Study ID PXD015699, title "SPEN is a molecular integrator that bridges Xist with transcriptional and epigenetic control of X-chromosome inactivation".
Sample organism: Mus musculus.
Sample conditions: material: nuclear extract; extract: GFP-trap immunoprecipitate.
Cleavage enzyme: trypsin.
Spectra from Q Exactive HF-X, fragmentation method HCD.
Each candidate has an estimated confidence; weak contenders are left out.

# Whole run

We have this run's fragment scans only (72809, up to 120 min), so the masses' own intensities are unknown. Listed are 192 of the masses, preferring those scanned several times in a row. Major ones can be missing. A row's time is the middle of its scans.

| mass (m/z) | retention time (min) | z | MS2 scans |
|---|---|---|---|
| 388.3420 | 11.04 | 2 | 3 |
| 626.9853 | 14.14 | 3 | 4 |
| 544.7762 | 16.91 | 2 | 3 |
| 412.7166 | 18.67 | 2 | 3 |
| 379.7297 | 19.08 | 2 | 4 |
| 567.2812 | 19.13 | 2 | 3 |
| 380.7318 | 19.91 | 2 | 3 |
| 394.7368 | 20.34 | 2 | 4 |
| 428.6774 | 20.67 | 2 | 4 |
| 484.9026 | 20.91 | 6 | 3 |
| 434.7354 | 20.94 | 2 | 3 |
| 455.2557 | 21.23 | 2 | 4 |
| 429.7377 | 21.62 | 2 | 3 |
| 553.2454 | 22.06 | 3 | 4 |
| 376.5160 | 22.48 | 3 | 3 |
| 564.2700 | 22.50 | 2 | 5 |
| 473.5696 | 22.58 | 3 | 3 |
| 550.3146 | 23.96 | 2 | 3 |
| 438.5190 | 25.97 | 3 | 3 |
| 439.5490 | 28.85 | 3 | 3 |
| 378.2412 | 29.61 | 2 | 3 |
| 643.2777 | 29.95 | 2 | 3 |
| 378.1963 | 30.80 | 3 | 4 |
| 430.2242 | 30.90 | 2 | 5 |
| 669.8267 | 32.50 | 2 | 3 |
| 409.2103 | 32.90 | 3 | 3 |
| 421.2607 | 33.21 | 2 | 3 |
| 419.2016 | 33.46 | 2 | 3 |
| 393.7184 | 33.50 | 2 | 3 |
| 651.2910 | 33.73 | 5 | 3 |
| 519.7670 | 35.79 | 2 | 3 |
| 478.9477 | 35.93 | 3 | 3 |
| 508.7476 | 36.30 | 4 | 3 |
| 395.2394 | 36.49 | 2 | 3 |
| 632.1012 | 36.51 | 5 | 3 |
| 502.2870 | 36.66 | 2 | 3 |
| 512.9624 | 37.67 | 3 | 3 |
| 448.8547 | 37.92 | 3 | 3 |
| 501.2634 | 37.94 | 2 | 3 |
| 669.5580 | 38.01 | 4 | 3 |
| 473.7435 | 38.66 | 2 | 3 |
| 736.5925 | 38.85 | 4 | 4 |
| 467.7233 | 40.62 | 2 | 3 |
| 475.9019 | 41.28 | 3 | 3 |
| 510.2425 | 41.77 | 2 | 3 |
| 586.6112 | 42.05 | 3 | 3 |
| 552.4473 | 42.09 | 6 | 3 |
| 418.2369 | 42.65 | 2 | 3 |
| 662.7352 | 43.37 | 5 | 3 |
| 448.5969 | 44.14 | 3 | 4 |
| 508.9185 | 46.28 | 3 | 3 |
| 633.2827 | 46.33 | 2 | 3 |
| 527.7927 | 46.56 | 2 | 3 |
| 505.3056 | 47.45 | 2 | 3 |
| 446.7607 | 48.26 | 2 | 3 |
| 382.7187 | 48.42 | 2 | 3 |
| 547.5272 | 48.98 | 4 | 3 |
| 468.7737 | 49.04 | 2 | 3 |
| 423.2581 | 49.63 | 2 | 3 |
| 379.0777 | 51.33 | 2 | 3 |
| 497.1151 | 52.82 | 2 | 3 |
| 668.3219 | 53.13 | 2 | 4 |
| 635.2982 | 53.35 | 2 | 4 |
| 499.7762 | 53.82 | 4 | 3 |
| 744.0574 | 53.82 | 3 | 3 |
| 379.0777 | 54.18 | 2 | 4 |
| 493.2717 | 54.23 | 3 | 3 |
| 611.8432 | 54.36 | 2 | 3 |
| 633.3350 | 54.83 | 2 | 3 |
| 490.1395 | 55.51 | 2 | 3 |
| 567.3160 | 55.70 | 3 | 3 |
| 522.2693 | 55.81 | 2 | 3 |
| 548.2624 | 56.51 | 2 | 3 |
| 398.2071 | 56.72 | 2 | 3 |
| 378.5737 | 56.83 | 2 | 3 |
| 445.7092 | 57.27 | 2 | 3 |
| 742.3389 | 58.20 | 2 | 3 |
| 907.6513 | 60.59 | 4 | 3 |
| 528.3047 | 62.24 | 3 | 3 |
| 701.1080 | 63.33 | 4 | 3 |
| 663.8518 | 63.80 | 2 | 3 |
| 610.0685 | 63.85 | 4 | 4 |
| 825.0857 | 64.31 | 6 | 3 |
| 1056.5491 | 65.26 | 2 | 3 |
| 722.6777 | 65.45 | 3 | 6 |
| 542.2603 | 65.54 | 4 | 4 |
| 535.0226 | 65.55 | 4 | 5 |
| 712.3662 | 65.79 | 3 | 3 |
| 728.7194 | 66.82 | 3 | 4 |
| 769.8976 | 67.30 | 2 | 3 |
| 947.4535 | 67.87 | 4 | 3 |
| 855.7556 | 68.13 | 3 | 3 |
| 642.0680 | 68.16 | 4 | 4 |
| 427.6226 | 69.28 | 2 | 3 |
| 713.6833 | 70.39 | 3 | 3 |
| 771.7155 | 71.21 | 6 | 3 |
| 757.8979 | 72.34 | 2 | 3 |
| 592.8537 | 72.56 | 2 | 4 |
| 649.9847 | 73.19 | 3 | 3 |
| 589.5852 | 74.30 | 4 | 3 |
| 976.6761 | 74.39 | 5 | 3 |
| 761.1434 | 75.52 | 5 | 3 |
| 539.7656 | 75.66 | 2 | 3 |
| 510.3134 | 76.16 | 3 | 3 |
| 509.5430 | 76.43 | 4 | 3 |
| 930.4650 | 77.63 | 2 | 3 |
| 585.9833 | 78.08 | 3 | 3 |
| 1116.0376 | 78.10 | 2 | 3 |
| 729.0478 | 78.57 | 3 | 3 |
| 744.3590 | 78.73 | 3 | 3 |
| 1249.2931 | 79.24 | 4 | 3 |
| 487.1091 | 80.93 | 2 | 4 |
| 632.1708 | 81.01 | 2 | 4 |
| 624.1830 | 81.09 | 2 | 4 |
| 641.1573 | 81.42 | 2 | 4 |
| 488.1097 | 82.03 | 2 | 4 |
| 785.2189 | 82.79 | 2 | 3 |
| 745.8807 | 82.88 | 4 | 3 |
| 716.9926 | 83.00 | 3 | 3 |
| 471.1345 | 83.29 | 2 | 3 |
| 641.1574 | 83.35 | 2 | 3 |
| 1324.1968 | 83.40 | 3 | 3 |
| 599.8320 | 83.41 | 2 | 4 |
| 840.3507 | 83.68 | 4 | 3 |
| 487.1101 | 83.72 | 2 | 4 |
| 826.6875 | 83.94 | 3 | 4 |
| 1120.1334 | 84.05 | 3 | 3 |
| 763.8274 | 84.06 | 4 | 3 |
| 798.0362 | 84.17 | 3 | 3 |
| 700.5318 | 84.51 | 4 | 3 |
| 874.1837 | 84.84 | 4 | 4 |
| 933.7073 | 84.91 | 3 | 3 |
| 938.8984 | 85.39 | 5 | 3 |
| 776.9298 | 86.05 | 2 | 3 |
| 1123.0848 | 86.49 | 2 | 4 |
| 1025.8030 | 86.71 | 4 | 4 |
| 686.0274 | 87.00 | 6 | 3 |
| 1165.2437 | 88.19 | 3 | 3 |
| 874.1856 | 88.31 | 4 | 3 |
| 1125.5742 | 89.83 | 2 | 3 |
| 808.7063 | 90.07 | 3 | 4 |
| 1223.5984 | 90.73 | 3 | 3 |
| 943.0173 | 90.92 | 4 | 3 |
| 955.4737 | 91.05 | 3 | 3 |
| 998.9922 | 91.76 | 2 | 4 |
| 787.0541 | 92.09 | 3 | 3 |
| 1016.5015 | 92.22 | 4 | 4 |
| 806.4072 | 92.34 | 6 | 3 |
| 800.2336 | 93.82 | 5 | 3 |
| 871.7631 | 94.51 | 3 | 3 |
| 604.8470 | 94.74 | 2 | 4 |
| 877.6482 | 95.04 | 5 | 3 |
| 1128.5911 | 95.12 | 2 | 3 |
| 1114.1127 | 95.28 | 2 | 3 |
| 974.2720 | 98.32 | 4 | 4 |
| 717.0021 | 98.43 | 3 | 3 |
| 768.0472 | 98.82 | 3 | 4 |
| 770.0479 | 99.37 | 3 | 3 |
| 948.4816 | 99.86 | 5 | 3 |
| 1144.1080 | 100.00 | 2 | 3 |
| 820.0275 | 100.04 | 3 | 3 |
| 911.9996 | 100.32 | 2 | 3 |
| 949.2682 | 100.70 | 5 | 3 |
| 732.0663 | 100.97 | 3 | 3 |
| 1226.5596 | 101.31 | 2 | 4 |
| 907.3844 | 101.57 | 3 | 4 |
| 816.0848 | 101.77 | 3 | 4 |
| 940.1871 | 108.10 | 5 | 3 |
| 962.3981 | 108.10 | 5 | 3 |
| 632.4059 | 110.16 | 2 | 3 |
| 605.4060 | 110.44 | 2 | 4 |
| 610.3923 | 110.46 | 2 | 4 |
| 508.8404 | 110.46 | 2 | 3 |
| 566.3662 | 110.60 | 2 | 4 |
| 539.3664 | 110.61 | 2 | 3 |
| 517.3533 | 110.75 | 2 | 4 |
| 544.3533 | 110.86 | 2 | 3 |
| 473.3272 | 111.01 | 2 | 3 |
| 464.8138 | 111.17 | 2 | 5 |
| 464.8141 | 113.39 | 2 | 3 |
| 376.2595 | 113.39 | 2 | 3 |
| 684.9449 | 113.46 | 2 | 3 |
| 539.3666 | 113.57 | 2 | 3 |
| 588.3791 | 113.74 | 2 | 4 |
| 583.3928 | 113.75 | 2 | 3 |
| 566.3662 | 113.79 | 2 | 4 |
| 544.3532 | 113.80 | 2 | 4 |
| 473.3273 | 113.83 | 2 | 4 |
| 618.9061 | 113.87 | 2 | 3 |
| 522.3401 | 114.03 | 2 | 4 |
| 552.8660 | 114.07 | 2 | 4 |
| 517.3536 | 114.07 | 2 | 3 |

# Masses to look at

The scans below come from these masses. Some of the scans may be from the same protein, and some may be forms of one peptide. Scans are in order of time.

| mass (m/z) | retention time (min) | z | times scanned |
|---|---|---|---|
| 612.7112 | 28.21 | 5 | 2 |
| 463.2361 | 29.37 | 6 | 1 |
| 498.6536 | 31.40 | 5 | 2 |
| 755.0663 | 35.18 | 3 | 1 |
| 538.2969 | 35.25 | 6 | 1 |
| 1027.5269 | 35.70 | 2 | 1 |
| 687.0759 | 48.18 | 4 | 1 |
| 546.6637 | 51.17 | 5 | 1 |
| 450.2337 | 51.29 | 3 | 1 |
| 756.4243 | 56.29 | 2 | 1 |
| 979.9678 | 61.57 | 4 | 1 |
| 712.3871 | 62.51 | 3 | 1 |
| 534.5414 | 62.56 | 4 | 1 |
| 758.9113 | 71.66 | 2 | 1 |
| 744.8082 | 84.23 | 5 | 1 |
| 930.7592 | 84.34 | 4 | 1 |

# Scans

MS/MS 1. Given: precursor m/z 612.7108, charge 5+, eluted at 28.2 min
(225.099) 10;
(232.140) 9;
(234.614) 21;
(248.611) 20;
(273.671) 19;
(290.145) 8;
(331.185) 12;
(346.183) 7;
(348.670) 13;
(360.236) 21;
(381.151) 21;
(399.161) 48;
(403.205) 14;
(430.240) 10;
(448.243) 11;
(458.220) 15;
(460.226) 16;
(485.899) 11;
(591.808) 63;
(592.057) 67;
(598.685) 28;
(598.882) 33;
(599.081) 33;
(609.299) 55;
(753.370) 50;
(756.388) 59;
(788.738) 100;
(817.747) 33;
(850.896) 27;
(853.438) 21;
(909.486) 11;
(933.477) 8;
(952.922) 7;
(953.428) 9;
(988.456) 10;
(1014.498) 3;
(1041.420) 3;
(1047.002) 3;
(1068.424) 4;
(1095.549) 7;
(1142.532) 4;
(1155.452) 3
Explained peaks: 753.370 (y13^2), 909.486 (y16^2), 756.388 (y21^3), 788.738 (y22^3), 817.747 (y23^3), 225.099 (b2), 399.161 (b4), 248.611 (b5^2), 609.299 (b6), 348.670 (b7^2), 381.151 (b4-18)
Assignment: HSSSPLSPGGPTHLAKPTATSSSERERER
How sure: probable, 90%
From: Nuclear receptor corepressor 2 (Ncor2, Q9WU42)

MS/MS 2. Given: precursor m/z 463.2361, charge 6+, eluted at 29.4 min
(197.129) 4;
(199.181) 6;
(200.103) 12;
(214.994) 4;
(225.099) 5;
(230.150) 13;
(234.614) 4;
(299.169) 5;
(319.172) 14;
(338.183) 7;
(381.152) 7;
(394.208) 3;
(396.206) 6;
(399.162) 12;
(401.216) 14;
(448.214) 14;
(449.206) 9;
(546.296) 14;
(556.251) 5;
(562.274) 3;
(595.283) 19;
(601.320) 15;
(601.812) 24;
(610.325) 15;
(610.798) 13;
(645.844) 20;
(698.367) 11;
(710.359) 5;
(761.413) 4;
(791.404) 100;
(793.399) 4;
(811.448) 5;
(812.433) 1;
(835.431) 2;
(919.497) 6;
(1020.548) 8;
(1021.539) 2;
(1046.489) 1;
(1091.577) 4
Relative to scan 1, the neutral mass is about 285.14 Da lighter. Shared peaks include that scan's b2 and b4. Shifted by that mass, divided by the ion's charge: scan 1's y13^2 to 610.798 (y11^2 here).
Explained peaks: 562.274 (y10^2), 610.798 (y11^2), 710.359 (y13^2), 835.431 (y15^2), 225.099 (b2), 399.162 (b4), 793.399 (b8), 381.152 (b4-18)
Assignment: HSSSPLSPGGPTHLAKPTATSSSERER
How sure: probable, 90%
From: Nuclear receptor corepressor 2 (Ncor2, Q9WU42)

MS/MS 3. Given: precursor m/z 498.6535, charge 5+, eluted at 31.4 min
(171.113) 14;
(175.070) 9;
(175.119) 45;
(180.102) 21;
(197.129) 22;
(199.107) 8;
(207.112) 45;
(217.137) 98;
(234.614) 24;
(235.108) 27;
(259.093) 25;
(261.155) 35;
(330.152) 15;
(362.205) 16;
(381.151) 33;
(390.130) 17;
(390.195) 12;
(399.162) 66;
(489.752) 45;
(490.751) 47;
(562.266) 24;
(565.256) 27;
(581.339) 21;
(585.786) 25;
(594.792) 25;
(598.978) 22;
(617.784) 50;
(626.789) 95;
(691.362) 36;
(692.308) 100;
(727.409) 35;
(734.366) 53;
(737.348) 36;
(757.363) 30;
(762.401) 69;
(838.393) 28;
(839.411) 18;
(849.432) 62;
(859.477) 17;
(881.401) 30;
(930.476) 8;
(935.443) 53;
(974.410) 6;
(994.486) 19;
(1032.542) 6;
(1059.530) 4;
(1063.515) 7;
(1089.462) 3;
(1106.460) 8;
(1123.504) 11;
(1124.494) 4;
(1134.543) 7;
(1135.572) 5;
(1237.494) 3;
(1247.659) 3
Explained peaks: 175.119 (y1), 565.256 (y5), 737.348 (y7), 838.393 (y8), 935.443 (y9), 1247.659 (y12), 399.162 (b4), 381.151 (b4-18)
Assignment: HSSSPLSPGGPTHLAKPTATSSSER
How sure: probable, 90%
From: Nuclear receptor corepressor 2 (Ncor2, Q9WU42)

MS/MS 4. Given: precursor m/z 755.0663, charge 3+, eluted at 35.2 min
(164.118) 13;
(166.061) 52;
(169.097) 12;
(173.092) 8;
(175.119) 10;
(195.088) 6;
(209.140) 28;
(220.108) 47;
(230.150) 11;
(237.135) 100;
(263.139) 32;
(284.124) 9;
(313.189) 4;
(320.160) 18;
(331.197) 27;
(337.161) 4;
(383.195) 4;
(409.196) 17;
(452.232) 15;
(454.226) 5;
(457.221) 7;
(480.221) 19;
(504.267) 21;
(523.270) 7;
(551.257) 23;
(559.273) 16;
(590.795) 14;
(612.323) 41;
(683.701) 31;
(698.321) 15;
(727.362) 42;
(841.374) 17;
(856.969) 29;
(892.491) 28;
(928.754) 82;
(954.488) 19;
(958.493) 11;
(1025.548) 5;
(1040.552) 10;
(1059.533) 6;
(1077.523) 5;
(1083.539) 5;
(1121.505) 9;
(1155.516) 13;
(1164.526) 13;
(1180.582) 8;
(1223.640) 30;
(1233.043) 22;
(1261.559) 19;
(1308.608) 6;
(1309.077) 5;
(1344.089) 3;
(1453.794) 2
Explained peaks: 331.197 (y3), 958.493 (y9), 1223.640 (y12), 612.323 (y12^2), 856.969 (y16^2), 892.491 (y17^2), 683.701 (y20^3), 480.221 (b5), 551.257 (b6), 698.321 (b7), 1040.552 (b10), 313.189 (y3-18), 559.273 (y6-17), 337.161 (internal-AGHA)
Assignment: VDAGHAFLTKPPAREPASSPSK
How sure: probable, 90%
From: Nuclear receptor corepressor 2 (Ncor2, Q9WU42)

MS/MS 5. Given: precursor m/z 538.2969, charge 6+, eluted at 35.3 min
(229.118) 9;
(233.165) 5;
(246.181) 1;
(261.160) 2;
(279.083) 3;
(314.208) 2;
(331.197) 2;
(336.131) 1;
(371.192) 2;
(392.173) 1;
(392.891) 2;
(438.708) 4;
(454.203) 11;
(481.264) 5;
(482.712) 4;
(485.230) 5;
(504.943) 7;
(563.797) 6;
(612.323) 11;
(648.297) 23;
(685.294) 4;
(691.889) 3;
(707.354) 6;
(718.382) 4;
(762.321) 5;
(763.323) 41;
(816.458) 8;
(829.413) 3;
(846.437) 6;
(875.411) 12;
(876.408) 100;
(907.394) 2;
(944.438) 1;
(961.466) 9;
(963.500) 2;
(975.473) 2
Explained peaks: 331.197 (y3), 563.797 (y11^2), 612.323 (y12^2), 392.891 (b10^3), 481.264 (b13^3), 504.943 (b14^3), 718.382 (y14-17^2)
Assignment: VARPERPRVDAGHAFLTKPPAREPASSPSK
How sure: possible, 60%
Next best: none of these - possible, 40%
From: Nuclear receptor corepressor 2 (Ncor2, Q9WU42), if the peptide is right

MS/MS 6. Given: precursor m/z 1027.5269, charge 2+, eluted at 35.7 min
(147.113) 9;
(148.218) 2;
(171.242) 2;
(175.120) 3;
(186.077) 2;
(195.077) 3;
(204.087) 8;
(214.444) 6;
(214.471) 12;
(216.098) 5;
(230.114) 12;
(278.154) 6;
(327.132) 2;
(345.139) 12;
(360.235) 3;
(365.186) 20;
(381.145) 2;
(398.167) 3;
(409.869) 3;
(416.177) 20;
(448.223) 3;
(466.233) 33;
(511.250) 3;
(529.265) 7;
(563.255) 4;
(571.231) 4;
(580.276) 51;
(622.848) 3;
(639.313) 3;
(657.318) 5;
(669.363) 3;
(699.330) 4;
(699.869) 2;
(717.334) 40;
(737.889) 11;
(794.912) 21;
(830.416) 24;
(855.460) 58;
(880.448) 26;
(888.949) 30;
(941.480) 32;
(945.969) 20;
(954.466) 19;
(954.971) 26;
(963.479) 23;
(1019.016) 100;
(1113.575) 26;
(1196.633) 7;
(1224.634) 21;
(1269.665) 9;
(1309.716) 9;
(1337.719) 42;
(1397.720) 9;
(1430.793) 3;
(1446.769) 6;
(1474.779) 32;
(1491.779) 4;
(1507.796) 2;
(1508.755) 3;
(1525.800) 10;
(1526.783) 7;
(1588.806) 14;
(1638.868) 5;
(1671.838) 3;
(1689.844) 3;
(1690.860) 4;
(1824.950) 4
Explained peaks: 147.113 (y1), 278.154 (y2), 365.186 (y3), 466.233 (y4), 580.276 (y5), 717.334 (y6), 830.416 (y7), 1113.575 (y10), 1269.665 (y11), 1397.720 (y12), 1525.800 (y13), 1638.868 (y14), 855.460 (y15^2), 1824.950 (y16), 230.114 (b2), 345.139 (b3), 416.177 (b4), 529.265 (b5), 657.318 (b6), 941.480 (b8), 1224.634 (b11), 1337.719 (b12), 669.363 (b12^2), 1474.779 (b13), 737.889 (b13^2), 1588.806 (b14), 794.912 (b14^2), 1689.844 (b15), 888.949 (b16^2), 954.466 (b17^2), 448.223 (y4-18), 563.255 (y5-17), 699.330 (y6-18), 1507.796 (y13-18), 1508.755 (y13-17), 327.132 (b3-18), 398.167 (b4-18), 511.250 (b5-18), 639.313 (b6-18), 1671.838 (b15-18), 880.448 (b16-17^2), 945.969 (b17-17^2), 1196.633 (a11), 1309.716 (a12), 1019.016 (precursor-17^2), 216.098 (internal-NT), 954.971 (b17^2 M+1), 1690.860 (b15 M+1)
Assignment: TQDALQQRPSVLHNTSMK
How sure: confident, 99%
From: Nuclear receptor corepressor 2 (Ncor2, Q9WU42)

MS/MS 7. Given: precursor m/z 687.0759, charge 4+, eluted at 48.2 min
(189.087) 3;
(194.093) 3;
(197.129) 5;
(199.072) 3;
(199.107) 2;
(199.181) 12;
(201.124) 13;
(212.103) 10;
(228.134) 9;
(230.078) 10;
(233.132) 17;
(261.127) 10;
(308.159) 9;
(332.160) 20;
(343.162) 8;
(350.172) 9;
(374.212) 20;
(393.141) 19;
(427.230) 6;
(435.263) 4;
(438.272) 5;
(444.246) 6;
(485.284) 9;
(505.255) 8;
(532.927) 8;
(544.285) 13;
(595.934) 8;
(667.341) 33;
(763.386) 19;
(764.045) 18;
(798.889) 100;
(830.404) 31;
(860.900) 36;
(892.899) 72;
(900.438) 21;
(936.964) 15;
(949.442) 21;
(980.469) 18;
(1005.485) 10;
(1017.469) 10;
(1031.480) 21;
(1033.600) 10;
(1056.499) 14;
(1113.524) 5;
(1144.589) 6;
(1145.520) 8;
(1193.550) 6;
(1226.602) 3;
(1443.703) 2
Explained peaks: 374.212 (y3), 505.255 (y4), 332.160 (y6^2), 1056.499 (y10), 1193.550 (y11), 892.899 (y16^2), 949.442 (y17^2), 1145.520 (y20^2), 860.900 (y16-64^2), 212.103 (b2-18), 438.272 (b4-18), 667.341 (b6-18), 830.404 (b7-18), 343.162 (internal-IND), 393.141 (internal-NDY)
Assignment: QTIINDYITSQQM[Oxidation]HHNAASAMAQR
How sure: probable, 90%
From: Nuclear receptor corepressor 2 (Ncor2, Q9WU42)

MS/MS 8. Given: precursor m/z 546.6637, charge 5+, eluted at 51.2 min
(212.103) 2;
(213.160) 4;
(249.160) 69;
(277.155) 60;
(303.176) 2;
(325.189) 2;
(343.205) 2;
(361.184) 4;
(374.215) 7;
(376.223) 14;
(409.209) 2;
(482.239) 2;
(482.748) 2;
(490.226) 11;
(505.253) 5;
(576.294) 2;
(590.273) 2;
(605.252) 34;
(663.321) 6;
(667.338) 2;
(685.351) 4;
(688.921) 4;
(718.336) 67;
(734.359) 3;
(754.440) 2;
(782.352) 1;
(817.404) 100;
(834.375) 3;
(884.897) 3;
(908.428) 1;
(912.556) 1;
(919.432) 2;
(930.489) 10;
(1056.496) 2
Compared with scan 7, the neutral mass is about 15.99 Da lighter. The peaks in common include scan 7's y3, y4 and y10. Moved by the same mass, divided by the ion's charge: scan 7's y16^2 to 884.897.
Explained peaks: 303.176 (y2), 374.215 (y3), 505.253 (y4), 576.294 (y5), 663.321 (y6), 734.359 (y7), 919.432 (y9), 1056.496 (y10), 834.375 (y15^2), 884.897 (y16^2), 590.273 (y16^3), 685.351 (b6), 782.352 (y14-17^2), 212.103 (b2-18), 325.189 (b3-18), 667.338 (b6-18)
Assignment: QTIINDYITSQQMHHNAASAMAQR
How sure: probable, 90%
From: Nuclear receptor corepressor 2 (Ncor2, Q9WU42)

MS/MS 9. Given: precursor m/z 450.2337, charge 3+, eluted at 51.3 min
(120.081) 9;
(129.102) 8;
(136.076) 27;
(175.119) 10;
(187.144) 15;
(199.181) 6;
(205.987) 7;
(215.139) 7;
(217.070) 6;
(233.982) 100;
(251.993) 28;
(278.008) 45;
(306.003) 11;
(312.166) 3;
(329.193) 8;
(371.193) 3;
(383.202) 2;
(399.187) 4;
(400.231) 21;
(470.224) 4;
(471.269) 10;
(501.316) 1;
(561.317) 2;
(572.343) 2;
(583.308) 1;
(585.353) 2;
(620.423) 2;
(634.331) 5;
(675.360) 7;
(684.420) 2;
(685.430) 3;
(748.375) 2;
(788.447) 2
Explained peaks: 175.119 (y1), 329.193 (y3), 400.231 (y4), 471.269 (y5), 634.331 (y6), 748.375 (y7), 312.166 (y3-17), 383.202 (y4-17), 399.187 (b4-18), 470.224 (b5-18), 583.308 (b6-18), 136.076 (Y immonium)
Assignment: ESSLALNYAAGPR
How sure: confident, 99%
From: Nuclear receptor corepressor 2 (Ncor2, Q9WU42)

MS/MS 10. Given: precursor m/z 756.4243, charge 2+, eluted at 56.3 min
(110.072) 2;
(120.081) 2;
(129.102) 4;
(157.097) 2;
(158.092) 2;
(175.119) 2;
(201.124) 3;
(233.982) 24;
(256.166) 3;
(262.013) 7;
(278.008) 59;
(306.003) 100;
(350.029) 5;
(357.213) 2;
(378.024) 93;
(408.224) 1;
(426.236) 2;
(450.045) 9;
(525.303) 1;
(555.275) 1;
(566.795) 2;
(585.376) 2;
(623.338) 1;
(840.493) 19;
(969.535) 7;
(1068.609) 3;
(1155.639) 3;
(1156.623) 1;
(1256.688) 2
Explained peaks: 175.119 (y1), 585.376 (y5), 840.493 (y8), 969.535 (y9), 1068.609 (y10), 1155.639 (y11), 1256.688 (y12), 157.097 (b2), 256.166 (b3), 357.213 (b4), 158.092 (y1-17), 426.236 (b5-18), 525.303 (b6-18), 129.102 (a2)
Assignment: GVVTSVEPGTPTVLR
How sure: confident, 99%
From: Nuclear receptor corepressor 2 (Ncor2, Q9WU42)

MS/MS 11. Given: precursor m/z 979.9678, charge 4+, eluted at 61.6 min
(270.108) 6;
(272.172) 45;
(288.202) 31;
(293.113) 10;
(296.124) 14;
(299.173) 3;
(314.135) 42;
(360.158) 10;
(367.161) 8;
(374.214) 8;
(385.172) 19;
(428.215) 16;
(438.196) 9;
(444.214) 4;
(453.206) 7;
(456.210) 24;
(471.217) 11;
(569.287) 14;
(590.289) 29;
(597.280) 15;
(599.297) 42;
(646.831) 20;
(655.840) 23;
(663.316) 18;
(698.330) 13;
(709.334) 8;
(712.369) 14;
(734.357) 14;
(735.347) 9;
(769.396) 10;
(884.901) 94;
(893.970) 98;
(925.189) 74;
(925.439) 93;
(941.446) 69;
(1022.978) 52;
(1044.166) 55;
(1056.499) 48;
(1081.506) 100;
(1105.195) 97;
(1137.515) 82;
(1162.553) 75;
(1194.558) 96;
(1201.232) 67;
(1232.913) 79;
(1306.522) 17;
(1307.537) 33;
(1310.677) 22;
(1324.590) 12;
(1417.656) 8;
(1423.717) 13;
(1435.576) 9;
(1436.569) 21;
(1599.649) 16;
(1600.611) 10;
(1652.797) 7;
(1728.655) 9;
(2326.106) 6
Compared with scan 8, the neutral mass is about 1187.56 Da heavier. The peaks in common include that scan's y3, y6, y7, y10 and y16^2.
Explained peaks: 374.214 (y3), 663.316 (y6), 734.357 (y7), 1056.499 (y10), 597.280 (y11^2), 1324.590 (y12), 884.901 (y16^2), 941.446 (y17^2), 1022.978 (y18^2), 1137.515 (y20^2), 1232.913 (y33^3), 1417.656 (b13), 709.334 (b13^2), 296.124 (internal-PDT-18), 314.135 (internal-PDT), 385.172 (internal-PDTA), 428.215 (internal-ALEN), 456.210 (internal-PDTAA), 569.287 (internal-PDTAAL)
Assignment: GYPDTAALENRQTIINDYITSQQMHHNAASAMAQR
How sure: probable, 90%
From: Nuclear receptor corepressor 2 (Ncor2, Q9WU42)

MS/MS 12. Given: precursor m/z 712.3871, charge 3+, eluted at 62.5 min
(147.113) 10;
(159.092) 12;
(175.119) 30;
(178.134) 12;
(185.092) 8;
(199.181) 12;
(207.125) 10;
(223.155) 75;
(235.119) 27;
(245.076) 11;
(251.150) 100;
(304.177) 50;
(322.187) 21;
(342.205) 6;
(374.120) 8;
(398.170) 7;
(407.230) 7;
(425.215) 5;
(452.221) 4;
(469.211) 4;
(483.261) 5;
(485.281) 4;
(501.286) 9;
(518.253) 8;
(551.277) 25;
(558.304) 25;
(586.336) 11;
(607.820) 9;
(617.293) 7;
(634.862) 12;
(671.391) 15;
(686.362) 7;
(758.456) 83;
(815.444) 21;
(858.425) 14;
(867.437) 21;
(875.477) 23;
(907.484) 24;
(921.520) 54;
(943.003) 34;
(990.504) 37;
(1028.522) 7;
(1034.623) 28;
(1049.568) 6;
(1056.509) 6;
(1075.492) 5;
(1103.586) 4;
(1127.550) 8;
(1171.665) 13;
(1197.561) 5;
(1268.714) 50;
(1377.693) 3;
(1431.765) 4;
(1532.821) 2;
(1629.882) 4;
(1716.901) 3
Explained peaks: 175.119 (y1), 758.456 (y6), 921.520 (y7), 1171.665 (y9), 586.336 (y9^2), 1268.714 (y10), 634.862 (y10^2), 1431.765 (y11), 1532.821 (y12), 1629.882 (y13), 815.444 (y13^2), 1716.901 (y14), 907.484 (y15^2), 943.003 (y16^2), 251.150 (b2), 322.187 (b3), 867.437 (b8), 551.277 (b10^2), 607.820 (b11^2), 1377.693 (b12), 304.177 (b3-18), 686.362 (b7-18), 425.215 (b8-18^2), 223.155 (a2), 185.092 (internal-PS), 207.125 (internal-PH-28), 235.119 (internal-PH)
Assignment: HLAPSPTYPHLYPPYLIR
How sure: confident, 99%
From: Nuclear receptor corepressor 2 (Ncor2, Q9WU42)
Likely interfering peptide: KFKENDASNIDGFLGPWAK/3 at m/z 713.03, with 147.113 (y1), 558.304 (y5), 671.391 (y6), 875.477 (y8), 990.504 (y9), 1103.586 (y10)

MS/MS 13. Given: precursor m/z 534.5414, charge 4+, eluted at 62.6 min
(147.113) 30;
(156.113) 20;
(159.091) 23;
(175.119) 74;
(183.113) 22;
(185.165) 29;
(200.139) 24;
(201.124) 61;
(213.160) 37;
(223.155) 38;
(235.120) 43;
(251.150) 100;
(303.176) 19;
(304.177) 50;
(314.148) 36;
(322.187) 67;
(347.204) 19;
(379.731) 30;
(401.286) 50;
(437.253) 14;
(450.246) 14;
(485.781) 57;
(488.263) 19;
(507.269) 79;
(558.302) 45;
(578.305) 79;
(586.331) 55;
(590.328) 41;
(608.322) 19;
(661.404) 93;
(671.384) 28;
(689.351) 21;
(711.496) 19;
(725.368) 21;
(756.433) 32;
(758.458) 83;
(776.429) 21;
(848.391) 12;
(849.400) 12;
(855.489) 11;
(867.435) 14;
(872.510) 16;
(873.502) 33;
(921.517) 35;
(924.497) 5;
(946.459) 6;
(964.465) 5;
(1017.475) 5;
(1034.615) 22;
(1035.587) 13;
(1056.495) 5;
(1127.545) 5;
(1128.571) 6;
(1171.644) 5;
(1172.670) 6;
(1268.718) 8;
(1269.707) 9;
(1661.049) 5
The same neutral mass as scan 12, in a different charge state and at about the same time. Shared peaks include that scan's b2, b3, b8, y1, y6, y7, y9^2 and y10.
Explained peaks: 175.119 (y1), 401.286 (y3), 661.404 (y5), 758.458 (y6), 379.731 (y6^2), 921.517 (y7), 586.331 (y9^2), 1268.718 (y10), 251.150 (b2), 322.187 (b3), 867.435 (b8), 689.351 (b12^2), 304.177 (b3-18), 488.263 (b5-18), 223.155 (a2), 235.120 (internal-PH), 608.322 (internal-PHLYP)
Assignment: HLAPSPTYPHLYPPYLIR
How sure: confident, 99%
From: Nuclear receptor corepressor 2 (Ncor2, Q9WU42)

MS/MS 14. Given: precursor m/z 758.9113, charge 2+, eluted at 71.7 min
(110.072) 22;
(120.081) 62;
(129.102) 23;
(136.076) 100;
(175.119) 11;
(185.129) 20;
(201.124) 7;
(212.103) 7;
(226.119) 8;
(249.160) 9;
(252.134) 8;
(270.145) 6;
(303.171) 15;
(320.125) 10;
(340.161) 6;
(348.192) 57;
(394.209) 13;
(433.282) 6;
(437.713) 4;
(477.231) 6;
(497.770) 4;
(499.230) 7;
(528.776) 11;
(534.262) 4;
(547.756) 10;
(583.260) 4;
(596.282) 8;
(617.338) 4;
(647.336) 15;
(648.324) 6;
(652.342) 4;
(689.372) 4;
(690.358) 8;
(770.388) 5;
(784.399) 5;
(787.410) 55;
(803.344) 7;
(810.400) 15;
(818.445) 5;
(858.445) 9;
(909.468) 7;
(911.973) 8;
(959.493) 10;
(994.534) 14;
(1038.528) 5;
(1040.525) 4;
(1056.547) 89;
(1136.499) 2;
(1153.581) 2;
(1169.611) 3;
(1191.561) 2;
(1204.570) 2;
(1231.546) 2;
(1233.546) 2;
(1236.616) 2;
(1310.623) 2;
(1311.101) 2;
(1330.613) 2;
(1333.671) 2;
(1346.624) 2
Explained peaks: 175.119 (y1), 690.358 (y6), 787.410 (y7), 394.209 (y7^2), 858.445 (y8), 959.493 (y9), 1056.547 (y10), 528.776 (y10^2), 185.129 (b2), 348.192 (b3), 770.388 (y7-17), 1038.528 (y10-18), 252.134 (internal-PTA-18), 270.145 (internal-PTA), 120.081 (F immonium), 136.076 (Y immonium)
Assignment: LAYLPTAPPPFSSR
How sure: confident, 99%
From: Nuclear receptor corepressor 2 (Ncor2, Q9WU42)

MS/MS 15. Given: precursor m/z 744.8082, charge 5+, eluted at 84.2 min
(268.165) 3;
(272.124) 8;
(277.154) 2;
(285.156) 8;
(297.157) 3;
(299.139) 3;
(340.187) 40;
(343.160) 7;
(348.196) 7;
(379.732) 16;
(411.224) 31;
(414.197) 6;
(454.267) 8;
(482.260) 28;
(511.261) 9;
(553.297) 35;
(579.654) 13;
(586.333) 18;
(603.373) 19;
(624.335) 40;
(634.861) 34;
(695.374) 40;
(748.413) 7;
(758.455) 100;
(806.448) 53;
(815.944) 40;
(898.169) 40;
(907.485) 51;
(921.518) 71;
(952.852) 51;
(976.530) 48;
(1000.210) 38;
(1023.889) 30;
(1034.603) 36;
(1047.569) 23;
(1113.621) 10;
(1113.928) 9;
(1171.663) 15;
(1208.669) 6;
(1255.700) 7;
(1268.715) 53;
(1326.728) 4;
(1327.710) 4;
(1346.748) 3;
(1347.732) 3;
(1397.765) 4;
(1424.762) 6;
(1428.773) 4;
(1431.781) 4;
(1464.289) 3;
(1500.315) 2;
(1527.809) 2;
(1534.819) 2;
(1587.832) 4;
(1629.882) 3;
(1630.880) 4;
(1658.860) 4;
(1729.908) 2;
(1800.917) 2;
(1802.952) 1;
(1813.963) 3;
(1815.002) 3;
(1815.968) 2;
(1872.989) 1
Explained peaks: 758.455 (y6), 379.732 (y6^2), 921.518 (y7), 1034.603 (y8), 1171.663 (y9), 586.333 (y9^2), 1268.715 (y10), 634.861 (y10^2), 1431.781 (y11), 1629.882 (y13), 1813.963 (y15), 907.485 (y15^2), 1208.669 (y20^2), 1346.748 (y22^2), 898.169 (y22^3), 1534.819 (y26^2), 1113.928 (y29^3), 268.165 (b3), 272.124 (internal-EAA), 277.154 (internal-YL), 285.156 (internal-AAAA), 340.187 (internal-PLE), 343.160 (internal-EAAA), 411.224 (internal-PLEA), 482.260 (internal-PLEAA), 553.297 (internal-PLEAAA), 603.373 (internal-PR[Dimethyl]HLA), 1630.880 (y13 M+1)
Assignment: GIPLEAAAAAYYLPR[Dimethyl]HLAPSPTYPHLYPPYLIR
How sure: unlikely, 35%
Next best: none of these - likely, 65%
From: Nuclear receptor corepressor 2 (Ncor2, Q9WU42), if the peptide is right

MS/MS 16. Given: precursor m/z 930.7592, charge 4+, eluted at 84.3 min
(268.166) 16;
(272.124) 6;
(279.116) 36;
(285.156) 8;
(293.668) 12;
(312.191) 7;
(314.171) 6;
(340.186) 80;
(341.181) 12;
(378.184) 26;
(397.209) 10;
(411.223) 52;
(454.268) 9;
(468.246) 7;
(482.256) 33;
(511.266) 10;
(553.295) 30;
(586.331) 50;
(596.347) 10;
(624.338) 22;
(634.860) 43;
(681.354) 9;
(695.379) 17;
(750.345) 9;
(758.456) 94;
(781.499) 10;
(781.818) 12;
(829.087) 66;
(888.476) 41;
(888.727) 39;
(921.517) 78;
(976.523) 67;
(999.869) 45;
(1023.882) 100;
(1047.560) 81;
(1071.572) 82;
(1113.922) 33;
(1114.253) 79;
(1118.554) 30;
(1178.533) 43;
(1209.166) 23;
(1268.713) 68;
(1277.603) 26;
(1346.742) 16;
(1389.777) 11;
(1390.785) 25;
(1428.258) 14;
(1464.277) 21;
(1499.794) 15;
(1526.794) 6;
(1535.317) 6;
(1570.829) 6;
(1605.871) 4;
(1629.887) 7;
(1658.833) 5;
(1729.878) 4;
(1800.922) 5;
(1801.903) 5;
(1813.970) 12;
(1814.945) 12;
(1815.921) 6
Explained peaks: 758.456 (y6), 921.517 (y7), 586.331 (y9^2), 1268.713 (y10), 634.860 (y10^2), 1629.887 (y13), 1813.970 (y15), 1346.742 (y22^2), 1428.258 (y23^2), 999.869 (y25^3), 1605.871 (y28^2), 1113.922 (y29^3), 268.166 (b3), 272.124 (internal-EAA), 285.156 (internal-AAAA), 314.171 (internal-LEA), 340.186 (internal-PLE), 411.223 (internal-PLEA), 511.266 (internal-YPHL), 553.295 (internal-PLEAAA), 1114.253 (y29^3 M+1)
Assignment: GIPLEAAAAAYYLPR[Dimethyl]HLAPSPTYPHLYPPYLIR
How sure: unlikely, 35%
Next best: none of these - likely, 65%
From: Nuclear receptor corepressor 2 (Ncor2, Q9WU42), if the peptide is right

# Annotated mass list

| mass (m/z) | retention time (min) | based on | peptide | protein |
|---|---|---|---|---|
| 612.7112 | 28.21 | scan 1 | HSSSPLSPGGPTHLAKPTATSSSERERER | Ncor2 |
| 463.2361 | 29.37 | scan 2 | HSSSPLSPGGPTHLAKPTATSSSERER | Ncor2 |
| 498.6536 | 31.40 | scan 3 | HSSSPLSPGGPTHLAKPTATSSSER | Ncor2 |
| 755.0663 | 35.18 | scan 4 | VDAGHAFLTKPPAREPASSPSK | Ncor2 |
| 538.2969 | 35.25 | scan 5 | VARPERPRVDAGHAFLTKPPAREPASSPSK (uncertain) | Ncor2, if the peptide is right |
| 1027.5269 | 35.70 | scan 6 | TQDALQQRPSVLHNTSMK | Ncor2 |
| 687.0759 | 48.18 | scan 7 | QTIINDYITSQQM[Oxidation]HHNAASAMAQR | Ncor2 |
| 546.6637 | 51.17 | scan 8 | QTIINDYITSQQMHHNAASAMAQR | Ncor2 |
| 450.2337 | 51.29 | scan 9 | ESSLALNYAAGPR | Ncor2 |
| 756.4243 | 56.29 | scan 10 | GVVTSVEPGTPTVLR | Ncor2 |
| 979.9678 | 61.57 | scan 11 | GYPDTAALENRQTIINDYITSQQMHHNAASAMAQR | Ncor2 |
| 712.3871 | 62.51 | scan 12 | HLAPSPTYPHLYPPYLIR | Ncor2 |
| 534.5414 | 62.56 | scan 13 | HLAPSPTYPHLYPPYLIR | Ncor2 |
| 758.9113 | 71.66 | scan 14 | LAYLPTAPPPFSSR | Ncor2 |
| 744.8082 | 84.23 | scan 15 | GIPLEAAAAAYYLPR[Dimethyl]HLAPSPTYPHLYPPYLIR (only a guess) | Ncor2, if the peptide is right |
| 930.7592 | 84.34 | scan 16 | GIPLEAAAAAYYLPR[Dimethyl]HLAPSPTYPHLYPPYLIR (only a guess) | Ncor2, if the peptide is right |

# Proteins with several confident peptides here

- Scans 1, 2, 3, 4, 6, 7, 8, 9, 10, 11, 12, 13 and 14: 11 peptides of Nuclear receptor corepressor 2 (Ncor2, Q9WU42). These scans cover residues 1625-1677, 1688-1700, 1729-1771, 1822-1854 and 1911-1932 of its 2472 residues. Scans 5, 15 and 16 may belong here too.